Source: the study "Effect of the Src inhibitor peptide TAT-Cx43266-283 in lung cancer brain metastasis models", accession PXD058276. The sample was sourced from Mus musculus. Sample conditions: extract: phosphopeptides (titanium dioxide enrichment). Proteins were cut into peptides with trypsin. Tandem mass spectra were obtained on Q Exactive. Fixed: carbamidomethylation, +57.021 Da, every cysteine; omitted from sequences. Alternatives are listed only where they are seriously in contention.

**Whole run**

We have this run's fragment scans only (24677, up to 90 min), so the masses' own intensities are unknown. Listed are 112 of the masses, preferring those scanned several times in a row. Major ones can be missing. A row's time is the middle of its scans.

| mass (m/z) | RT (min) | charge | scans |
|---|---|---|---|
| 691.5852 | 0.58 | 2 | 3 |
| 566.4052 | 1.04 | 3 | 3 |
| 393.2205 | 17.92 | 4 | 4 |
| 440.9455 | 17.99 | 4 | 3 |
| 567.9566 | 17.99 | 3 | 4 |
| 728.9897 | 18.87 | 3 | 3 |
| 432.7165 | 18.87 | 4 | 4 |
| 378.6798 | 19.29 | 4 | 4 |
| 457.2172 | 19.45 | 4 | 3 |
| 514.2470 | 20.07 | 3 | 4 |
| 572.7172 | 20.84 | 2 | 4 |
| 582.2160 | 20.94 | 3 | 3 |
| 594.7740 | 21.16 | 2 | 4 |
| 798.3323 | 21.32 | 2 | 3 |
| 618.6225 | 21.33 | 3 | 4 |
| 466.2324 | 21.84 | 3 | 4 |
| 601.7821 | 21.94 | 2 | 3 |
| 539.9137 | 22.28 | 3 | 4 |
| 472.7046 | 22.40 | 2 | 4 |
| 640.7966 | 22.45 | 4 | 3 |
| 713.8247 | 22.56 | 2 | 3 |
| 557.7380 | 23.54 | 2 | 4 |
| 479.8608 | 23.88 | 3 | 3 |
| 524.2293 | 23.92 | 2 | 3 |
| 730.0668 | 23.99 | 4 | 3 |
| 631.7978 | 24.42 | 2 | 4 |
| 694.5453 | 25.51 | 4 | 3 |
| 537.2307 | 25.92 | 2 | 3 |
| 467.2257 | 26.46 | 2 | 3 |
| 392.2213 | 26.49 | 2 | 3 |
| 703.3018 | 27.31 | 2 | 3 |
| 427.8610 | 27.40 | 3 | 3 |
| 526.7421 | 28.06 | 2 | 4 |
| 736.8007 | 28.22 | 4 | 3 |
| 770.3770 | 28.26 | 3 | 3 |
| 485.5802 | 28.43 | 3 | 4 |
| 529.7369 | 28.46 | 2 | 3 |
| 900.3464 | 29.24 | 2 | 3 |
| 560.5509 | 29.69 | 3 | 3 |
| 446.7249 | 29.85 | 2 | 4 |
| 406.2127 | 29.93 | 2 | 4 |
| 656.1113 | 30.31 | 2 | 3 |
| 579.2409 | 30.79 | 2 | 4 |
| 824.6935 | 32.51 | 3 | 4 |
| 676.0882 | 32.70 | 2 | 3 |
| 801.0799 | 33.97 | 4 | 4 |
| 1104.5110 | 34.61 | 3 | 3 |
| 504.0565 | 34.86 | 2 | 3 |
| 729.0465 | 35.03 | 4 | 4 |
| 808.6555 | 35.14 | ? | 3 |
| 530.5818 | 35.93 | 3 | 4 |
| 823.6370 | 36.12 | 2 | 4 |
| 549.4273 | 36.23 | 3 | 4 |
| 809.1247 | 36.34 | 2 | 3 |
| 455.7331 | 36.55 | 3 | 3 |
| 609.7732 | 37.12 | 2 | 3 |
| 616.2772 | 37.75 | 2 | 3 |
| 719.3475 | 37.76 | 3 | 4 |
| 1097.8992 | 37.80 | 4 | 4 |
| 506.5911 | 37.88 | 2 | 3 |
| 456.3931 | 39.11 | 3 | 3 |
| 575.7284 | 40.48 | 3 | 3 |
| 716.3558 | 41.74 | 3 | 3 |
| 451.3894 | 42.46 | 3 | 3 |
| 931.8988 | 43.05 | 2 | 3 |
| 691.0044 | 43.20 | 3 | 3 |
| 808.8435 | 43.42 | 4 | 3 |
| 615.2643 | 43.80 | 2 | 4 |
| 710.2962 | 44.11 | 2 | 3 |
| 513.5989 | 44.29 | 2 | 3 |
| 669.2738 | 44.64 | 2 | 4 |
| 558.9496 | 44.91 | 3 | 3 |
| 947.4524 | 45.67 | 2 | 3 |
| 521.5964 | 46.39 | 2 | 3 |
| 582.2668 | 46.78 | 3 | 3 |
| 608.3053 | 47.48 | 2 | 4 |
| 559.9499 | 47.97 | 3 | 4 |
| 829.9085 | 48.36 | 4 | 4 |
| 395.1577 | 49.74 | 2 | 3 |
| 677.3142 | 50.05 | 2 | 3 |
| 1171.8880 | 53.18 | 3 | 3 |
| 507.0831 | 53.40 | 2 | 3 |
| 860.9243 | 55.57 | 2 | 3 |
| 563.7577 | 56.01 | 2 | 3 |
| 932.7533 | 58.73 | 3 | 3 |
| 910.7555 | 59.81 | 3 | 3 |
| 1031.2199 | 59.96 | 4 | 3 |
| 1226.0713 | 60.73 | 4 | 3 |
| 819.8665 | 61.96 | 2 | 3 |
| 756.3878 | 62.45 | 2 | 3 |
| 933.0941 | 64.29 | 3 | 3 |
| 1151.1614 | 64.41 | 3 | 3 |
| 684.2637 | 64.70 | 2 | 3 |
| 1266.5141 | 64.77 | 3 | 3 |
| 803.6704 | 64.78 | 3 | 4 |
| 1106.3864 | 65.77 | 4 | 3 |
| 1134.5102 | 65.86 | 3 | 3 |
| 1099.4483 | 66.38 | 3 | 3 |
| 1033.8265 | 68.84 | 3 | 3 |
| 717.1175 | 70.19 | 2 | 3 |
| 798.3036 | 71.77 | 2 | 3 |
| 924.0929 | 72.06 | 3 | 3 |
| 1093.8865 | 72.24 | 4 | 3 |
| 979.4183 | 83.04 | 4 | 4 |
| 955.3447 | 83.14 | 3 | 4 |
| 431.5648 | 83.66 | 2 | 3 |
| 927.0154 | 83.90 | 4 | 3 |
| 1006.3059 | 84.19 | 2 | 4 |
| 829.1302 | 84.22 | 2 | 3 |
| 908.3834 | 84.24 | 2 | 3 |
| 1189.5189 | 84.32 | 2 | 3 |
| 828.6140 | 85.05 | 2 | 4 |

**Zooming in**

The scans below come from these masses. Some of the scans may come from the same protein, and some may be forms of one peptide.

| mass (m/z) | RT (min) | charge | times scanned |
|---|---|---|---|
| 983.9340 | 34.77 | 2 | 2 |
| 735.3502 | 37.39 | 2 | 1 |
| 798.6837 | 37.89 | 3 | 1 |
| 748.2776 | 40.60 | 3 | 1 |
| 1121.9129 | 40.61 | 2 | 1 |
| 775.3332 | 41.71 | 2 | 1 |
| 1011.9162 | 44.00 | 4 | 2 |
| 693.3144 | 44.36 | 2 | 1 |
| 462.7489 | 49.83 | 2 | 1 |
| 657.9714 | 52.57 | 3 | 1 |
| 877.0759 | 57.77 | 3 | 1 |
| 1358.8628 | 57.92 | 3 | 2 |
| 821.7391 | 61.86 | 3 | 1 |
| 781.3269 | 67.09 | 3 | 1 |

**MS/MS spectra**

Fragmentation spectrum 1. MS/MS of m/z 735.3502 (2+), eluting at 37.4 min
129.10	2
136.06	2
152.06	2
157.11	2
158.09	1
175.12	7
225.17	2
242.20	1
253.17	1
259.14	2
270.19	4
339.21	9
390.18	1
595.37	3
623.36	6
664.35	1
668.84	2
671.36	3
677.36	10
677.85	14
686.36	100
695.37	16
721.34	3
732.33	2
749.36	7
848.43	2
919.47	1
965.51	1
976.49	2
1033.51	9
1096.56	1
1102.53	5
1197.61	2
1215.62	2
Ions assigned:
175.12,y1
749.36,y7
848.43,y8
919.47,y9
976.49,y10
1033.51,y11
270.19,b2
721.34,b7
157.11,y1-18
158.09,y1-17
259.14,y2-17
390.18,y3-17
732.33,y7-17
1102.53,y12-98
1215.62,y13-98
253.17,b2-17
339.21,b3-98
623.36,b7-98
965.51,b11-98
1096.56,b12-98
1197.61,b13-98
242.20,a2
686.36,precursor-98^2+
Match: RLS[+79.9663]GGAVPSASMTR (confidence 99%)
Protein: Protein NDRG4 (Ndrg4, Q8BTG7)

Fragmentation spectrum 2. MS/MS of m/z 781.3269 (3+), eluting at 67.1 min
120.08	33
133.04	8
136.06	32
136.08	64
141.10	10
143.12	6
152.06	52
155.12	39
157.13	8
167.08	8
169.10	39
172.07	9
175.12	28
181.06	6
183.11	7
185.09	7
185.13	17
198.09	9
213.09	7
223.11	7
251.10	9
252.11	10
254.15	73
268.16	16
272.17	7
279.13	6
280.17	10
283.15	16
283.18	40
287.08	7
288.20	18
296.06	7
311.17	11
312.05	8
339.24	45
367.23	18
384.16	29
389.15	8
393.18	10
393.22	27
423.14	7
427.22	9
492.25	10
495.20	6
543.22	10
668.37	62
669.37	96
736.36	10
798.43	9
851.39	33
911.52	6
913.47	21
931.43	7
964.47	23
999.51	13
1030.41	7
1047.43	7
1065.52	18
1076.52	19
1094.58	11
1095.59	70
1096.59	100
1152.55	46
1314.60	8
Ions assigned:
384.16,y3
1047.43,y8
1314.60,y11
495.20,y4-17
1030.41,y8-17
287.08,b3-18
120.08,imm. F
133.04,imm. C(cam)
136.08,imm. Y
Match: GCSYFYSYPAVCDFLQHNN (confidence 40%); none of these (confidence 60%)
Protein: Protein phosphatase 3 catalytic subunit alpha (Ppp3ca, P63328), if the peptide is right

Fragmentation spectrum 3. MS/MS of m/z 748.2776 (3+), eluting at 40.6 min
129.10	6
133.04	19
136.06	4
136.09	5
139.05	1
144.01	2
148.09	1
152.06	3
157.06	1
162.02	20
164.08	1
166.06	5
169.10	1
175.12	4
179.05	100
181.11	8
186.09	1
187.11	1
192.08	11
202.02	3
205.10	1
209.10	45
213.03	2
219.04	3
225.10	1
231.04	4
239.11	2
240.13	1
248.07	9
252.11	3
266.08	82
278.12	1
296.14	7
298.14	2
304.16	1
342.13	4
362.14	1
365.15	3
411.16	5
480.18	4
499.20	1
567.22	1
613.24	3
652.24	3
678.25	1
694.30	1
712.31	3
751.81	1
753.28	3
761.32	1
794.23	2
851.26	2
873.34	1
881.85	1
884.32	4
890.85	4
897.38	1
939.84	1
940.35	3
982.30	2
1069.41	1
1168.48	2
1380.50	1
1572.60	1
Ions assigned:
179.05,y1
266.08,y2
365.15,y3
209.10,b2
296.14,b3
411.16,b4
794.23,b7
851.26,b8
982.30,b9
1380.50,b13
939.84,b17^2+
248.07,y2-18
278.12,b3-18
480.18,b5-98
567.22,b6-98
753.28,b8-98
884.32,b9-98
1069.41,b11-98
1168.48,b12-98
890.85,b17-98^2+
181.11,a2
169.10,int(VS-18)
186.09,int(GQ)
187.11,int(VS)
225.10,int(HS)
239.11,int(HT)
252.11,int(NH)
362.14,int(TME)
499.20,int(HTME)
133.04,imm. C(cam)
Match: AHSDS[+79.9663]SEGMGQVNHTMEVSC (confidence 65%); AHSDSS[+79.9663]EGMGQVNHTMEVSC (confidence 35%)
Protein: Protein NDRG4 (Ndrg4, Q8BTG7)

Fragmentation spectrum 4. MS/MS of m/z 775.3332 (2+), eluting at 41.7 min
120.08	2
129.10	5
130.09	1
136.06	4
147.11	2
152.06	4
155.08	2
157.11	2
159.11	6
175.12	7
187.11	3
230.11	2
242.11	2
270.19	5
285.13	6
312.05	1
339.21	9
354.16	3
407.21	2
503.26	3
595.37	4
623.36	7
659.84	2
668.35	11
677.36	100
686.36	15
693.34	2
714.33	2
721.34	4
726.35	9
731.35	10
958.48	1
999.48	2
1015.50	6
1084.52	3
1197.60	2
Ions assigned:
175.12,y1
407.21,y3
270.19,b2
721.34,b7
157.11,y1-18
731.35,y7-98
958.48,y10-98
1015.50,y11-98
339.21,b3-98
623.36,b7-98
693.34,a7
726.35,precursor-98^2+
Match: RLS[+79.9663]GGAVPS[+79.9663]ASMTR (confidence 45%); RLS[+79.9663]GGAVPSAS[+79.9663]MTR (confidence 45%)
Protein: Protein NDRG4 (Ndrg4, Q8BTG7)

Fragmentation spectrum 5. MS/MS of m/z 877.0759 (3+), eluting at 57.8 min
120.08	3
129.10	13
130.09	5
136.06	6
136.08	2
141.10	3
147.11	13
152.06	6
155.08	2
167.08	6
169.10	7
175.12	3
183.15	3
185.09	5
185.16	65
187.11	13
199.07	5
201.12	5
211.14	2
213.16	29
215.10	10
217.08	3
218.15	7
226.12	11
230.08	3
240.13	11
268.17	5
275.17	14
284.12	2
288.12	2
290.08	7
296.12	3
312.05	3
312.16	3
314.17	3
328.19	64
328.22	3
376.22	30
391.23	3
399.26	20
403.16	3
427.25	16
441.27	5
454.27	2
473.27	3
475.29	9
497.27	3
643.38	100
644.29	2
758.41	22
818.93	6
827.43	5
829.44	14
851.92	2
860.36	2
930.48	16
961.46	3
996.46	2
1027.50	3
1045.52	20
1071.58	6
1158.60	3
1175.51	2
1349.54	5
Ions assigned:
147.11,y1
218.15,y2
275.17,y3
376.22,y4
475.29,y5
643.38,y7
758.41,y8
829.44,y9
930.48,y10
1045.52,y11
1158.60,y12
213.16,b2
328.19,b3
427.25,b4
129.10,y1-18
130.09,y1-17
201.12,y2-17
1027.50,y11-18
185.16,a2
399.26,a4
141.10,int(PA-28)
169.10,int(PA)
187.11,int(VD-28)
199.07,int(ES-18)
215.10,int(VD)
217.08,int(ES)
268.17,int(PAV)
284.12,int(ADP)
288.12,int(DTA)
290.08,int(CE)
314.17,int(VDV)
403.16,int(ICE)
497.27,int(PAVTGA)
Match: LVDVICEKMS[+79.9663]ESLDTADPAVTGAK (confidence 50%); LVDVICEKMSES[+79.9663]LDTADPAVTGAK (confidence 45%)
Protein: Ras-related protein Rab-3A (Rab3a, P63011)

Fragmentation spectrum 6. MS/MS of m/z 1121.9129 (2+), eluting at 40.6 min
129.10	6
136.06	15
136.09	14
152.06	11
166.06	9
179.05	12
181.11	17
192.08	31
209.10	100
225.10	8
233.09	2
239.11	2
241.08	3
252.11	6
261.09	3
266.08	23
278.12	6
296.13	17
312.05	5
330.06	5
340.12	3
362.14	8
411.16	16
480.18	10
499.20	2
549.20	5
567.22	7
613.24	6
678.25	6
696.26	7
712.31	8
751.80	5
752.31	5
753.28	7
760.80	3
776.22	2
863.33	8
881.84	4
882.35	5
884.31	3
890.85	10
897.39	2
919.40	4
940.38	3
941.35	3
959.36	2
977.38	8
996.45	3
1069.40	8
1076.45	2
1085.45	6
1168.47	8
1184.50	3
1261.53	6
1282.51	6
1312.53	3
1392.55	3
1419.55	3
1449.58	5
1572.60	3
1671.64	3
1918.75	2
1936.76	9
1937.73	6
Ions assigned:
179.05,y1
266.08,y2
863.33,y7
977.38,y8
1076.45,y9
1261.53,y11
1449.58,y13
209.10,b2
296.13,b3
411.16,b4
1936.76,y18-98
278.12,b3-18
480.18,b5-98
567.22,b6-98
696.26,b7-98
776.22,b7-18
753.28,b8-98
884.31,b9-98
1069.40,b11-98
1168.47,b12-98
1282.51,b13-98
760.80,b15-98^2+
890.85,b17-98^2+
940.38,b18-98^2+
181.11,a2
225.10,int(HS)
233.09,int(TM)
239.11,int(HT)
252.11,int(NH)
261.09,int(ME)
340.12,int(HSD)
362.14,int(TME)
499.20,int(HTME)
Match: AHSDS[+79.9663]SEGMGQVNHTMEVSC (confidence 70%); AHSDSS[+79.9663]EGMGQVNHTMEVSC (confidence 25%)
Protein: Protein NDRG4 (Ndrg4, Q8BTG7)

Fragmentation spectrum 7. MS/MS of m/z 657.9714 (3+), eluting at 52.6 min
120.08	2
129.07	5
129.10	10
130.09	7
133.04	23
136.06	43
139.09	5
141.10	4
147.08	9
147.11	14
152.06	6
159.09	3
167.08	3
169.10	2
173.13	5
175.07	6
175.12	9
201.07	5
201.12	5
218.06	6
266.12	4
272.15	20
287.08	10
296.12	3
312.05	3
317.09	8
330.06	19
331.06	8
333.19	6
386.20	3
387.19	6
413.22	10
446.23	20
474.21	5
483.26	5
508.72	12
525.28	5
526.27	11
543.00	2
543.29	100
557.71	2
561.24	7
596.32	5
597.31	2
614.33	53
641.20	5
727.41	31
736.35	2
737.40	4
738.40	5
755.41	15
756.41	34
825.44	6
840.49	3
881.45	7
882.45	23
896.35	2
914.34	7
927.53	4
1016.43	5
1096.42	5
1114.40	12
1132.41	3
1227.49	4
Ions assigned:
175.12,y1
446.23,y4
543.29,y5
272.15,y5^2+
614.33,y6
727.41,y7
840.49,y8
927.53,y9
914.34,b8
1132.41,b10
525.28,y5-18
526.27,y5-17
596.32,y6-18
597.31,y6-17
167.08,b2-98
296.12,b3-98
561.24,b5-98
641.20,b5-18
474.21,b9-98^2+
1114.40,b10-18
557.71,b10-18^2+
1227.49,b11-18
141.10,int(AP-28)
147.08,int(SS-28)
169.10,int(AP)
173.13,int(SL-28)
175.07,int(SS)
201.12,int(SL)
266.12,int(HQ)
Match: S[+79.9663]PEHQPSAMSLLAPPSSR (confidence 98%)
Protein: Citron Rho-interacting kinase (Cit, P49025)

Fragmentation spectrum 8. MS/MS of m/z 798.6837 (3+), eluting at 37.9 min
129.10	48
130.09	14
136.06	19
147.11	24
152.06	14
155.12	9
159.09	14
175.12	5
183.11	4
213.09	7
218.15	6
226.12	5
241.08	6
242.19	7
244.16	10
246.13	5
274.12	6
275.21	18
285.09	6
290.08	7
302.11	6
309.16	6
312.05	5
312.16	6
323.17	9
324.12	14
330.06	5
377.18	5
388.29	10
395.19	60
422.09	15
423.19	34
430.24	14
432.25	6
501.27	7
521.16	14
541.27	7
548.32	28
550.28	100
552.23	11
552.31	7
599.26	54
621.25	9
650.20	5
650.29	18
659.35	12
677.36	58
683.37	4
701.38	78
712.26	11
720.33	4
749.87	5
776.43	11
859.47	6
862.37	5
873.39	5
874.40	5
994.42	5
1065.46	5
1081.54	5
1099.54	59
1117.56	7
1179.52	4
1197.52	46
Ions assigned: none
Match: none found

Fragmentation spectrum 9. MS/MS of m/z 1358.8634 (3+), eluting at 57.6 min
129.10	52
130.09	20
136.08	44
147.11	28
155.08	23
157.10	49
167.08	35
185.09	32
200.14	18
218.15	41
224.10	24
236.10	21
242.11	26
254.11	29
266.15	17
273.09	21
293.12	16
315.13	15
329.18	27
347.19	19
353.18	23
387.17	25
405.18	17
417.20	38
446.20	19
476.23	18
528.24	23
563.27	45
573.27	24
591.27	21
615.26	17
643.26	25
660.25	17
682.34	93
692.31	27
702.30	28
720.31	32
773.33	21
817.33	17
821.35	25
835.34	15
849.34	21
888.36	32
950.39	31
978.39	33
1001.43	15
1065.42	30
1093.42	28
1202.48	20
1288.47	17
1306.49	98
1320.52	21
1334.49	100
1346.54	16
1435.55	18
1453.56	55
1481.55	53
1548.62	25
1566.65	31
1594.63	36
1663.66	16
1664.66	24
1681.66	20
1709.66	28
Ions assigned: none
Match: unknown

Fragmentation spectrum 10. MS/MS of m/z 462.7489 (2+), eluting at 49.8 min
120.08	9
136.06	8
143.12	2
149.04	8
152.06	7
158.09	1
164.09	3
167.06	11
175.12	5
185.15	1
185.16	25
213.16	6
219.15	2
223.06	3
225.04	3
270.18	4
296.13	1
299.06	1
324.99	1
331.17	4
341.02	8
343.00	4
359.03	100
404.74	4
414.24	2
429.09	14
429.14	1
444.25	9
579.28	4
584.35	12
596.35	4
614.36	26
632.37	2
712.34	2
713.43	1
Ions assigned:
175.12,y1
712.34,y6
213.16,b2
270.18,b3
158.09,y1-17
331.17,y3-98
444.25,y4-98
614.36,y6-98
713.43,y7-98
185.16,a2
Match: LVGIIS[+79.9663]SR (confidence 55%); LVGIISS[+79.9663]R (confidence 40%)
Protein: Inosine-5'-monophosphate dehydrogenase 2 (Impdh2, P24547)

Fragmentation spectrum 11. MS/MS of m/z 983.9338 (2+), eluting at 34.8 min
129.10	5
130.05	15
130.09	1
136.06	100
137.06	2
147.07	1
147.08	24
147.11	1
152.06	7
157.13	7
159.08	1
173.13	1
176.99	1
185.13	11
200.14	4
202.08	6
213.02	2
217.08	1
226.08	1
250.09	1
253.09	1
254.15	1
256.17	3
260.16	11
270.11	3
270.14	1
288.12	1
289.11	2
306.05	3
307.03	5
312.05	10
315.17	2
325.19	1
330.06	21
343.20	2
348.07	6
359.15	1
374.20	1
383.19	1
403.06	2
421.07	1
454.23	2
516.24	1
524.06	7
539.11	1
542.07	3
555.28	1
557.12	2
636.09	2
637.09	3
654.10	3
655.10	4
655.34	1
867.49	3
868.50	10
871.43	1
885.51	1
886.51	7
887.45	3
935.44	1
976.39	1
Ions assigned:
147.08,y1
260.16,y2
374.20,y3
185.13,b2
256.17,b3
343.20,b4
130.05,y1-17
325.19,b4-18
454.23,b5-18
555.28,b6-18
157.13,a2
270.11,int(ASE-18)
288.12,int(ASE)
289.11,int(SNS)
315.17,int(SNI)
Match: ALASETNGTDSNGSNSSNIQ (confidence 90%)
Protein: Protein phosphatase 3 catalytic subunit alpha (Ppp3ca, P63328)

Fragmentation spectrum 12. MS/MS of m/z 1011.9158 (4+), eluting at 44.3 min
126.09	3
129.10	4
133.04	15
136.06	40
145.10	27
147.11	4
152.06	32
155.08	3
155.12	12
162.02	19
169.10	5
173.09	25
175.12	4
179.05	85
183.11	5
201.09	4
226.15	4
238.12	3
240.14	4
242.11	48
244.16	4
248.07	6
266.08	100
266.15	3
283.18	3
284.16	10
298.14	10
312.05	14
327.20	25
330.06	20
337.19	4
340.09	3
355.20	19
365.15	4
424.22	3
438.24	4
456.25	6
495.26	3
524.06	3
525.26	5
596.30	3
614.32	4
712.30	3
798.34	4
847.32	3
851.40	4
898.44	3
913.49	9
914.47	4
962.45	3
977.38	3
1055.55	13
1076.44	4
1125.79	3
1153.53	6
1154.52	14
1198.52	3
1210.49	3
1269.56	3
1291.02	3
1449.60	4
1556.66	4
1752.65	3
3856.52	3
Ions assigned:
179.05,y1
266.08,y2
365.15,y3
977.38,y8
1076.44,y9
1449.60,y13
1210.49,y22^2+
173.09,b2
340.09,b3
712.30,b7
248.07,y2-18
155.08,b2-18
242.11,b3-98
355.20,b4-98
456.25,b5-98
614.32,b7-98
145.10,a2
133.04,imm. C(cam)
Match: TAS[+79.9663]LTSASSVDGSRPQPCAHSDSSEGMGQVNHTMEVSC (confidence 85%); none of these (confidence 15%)
Protein: Protein NDRG4 (Ndrg4, Q8BTG7)

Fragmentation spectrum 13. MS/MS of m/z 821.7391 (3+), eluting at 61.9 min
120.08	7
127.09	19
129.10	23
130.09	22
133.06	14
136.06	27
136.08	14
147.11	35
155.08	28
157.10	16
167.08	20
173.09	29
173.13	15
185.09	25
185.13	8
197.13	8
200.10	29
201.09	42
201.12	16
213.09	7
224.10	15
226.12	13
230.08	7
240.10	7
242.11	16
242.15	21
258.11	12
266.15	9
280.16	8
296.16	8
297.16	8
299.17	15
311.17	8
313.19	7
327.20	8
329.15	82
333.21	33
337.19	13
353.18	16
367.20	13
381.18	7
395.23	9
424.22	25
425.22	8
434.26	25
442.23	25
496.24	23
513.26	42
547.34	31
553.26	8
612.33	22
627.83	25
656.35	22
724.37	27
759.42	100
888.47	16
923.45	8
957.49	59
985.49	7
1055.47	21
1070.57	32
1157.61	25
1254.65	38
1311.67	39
Ions assigned:
147.11,y1
333.21,y3
434.26,y4
547.34,y5
759.42,y7
888.47,y8
1055.47,y9
201.09,b2
329.15,b3
442.23,b4
513.26,b5
612.33,b6
129.10,y1-18
130.09,y1-17
957.49,y9-98
1070.57,y10-98
1157.61,y11-98
1254.65,y12-98
627.83,y12-98^2+
1311.67,y13-98
656.35,y13-98^2+
424.22,b4-18
496.24,b5-17
923.45,b10-18
173.09,a2
127.09,int(GP-28)
155.08,int(GP)
157.10,int(PS-28)
167.08,int(PS-18)
173.13,int(SL-28)
185.09,int(PS)
185.13,int(LA)
201.12,int(SL)
213.09,int(PD)
224.10,int(GPS-18)
240.10,int(EQ-18)
242.11,int(GPS)
242.15,int(QL)
258.11,int(EQ)
313.19,int(QLA)
Match: AEQLAVNGASLGPSIS[+79.9663]EPDLTSVK (confidence 99%)
Protein: Tyrosine-protein phosphatase non-receptor type 14 (Ptpn14, Q62130)

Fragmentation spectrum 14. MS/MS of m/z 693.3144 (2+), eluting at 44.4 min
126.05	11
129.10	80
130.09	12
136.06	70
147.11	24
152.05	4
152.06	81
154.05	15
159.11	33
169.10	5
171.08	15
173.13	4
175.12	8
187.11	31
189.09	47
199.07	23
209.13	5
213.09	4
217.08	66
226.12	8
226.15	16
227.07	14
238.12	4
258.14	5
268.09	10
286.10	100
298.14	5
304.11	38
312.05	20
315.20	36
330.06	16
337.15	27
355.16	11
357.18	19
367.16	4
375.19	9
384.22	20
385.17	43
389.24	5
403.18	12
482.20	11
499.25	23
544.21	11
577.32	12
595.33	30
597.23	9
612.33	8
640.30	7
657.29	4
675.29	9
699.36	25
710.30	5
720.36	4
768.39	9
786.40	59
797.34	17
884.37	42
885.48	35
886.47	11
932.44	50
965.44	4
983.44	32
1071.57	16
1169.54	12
Ions assigned:
147.11,y1
315.20,y3
482.20,y4
597.23,y5
710.30,y6
797.34,y7
884.37,y8
983.44,y9
1169.54,y11
217.08,b2
304.11,b3
403.18,b4
129.10,y1-18
130.09,y1-17
384.22,y4-98
499.25,y5-98
612.33,y6-98
699.36,y7-98
786.40,y8-98
1071.57,y11-98
199.07,b2-18
286.10,b3-18
385.17,b4-18
189.09,a2
375.19,a4
159.11,int(SV-28)
169.10,int(PA)
187.11,int(SV)
Match: SESVVSSLDS[+79.9663]PAK (confidence 99%)
Protein: Citron Rho-interacting kinase (Cit, P49025)

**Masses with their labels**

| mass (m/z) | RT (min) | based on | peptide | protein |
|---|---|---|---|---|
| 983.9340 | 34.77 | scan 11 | ALASETNGTDSNGSNSSNIQ | Ppp3ca |
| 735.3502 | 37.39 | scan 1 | RLS[+79.9663]GGAVPSASMTR | Ndrg4 |
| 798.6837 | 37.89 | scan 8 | unknown | - |
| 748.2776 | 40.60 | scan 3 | AHSDS[+79.9663]SEGMGQVNHTMEVSC (site uncertain) | Ndrg4 |
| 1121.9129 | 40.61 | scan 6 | AHSDS[+79.9663]SEGMGQVNHTMEVSC (site uncertain) | Ndrg4 |
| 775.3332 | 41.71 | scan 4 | RLS[+79.9663]GGAVPS[+79.9663]ASMTR (site uncertain) | Ndrg4 |
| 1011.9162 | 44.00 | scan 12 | TAS[+79.9663]LTSASSVDGSRPQPCAHSDSSEGMGQVNHTMEVSC | Ndrg4 |
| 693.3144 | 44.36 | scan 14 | SESVVSSLDS[+79.9663]PAK | Cit |
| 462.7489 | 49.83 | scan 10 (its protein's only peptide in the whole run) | LVGIIS[+79.9663]SR (site uncertain) | Impdh2 (rests on one peptide) |
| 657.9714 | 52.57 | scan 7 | S[+79.9663]PEHQPSAMSLLAPPSSR | Cit |
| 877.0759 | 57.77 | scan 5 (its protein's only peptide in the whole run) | LVDVICEKMS[+79.9663]ESLDTADPAVTGAK (site uncertain) | Rab3a (rests on one peptide) |
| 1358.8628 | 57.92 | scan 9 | unknown | - |
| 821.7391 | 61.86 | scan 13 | AEQLAVNGASLGPSIS[+79.9663]EPDLTSVK | Ptpn14 |
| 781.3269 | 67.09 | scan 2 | GCSYFYSYPAVCDFLQHNN (only a guess) | Ppp3ca, if the peptide is right |

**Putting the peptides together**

- Scans 1, 3, 4, 6 and 12: 3 peptides of Protein NDRG4 (Ndrg4, Q8BTG7). These scans cover residues 296-309 and 315-352 of its 352 residues.
- Scans 7 and 14: 2 peptides of Citron Rho-interacting kinase (Cit, P49025). These scans cover residues 430-442 and 1348-1365 of its 2055 residues.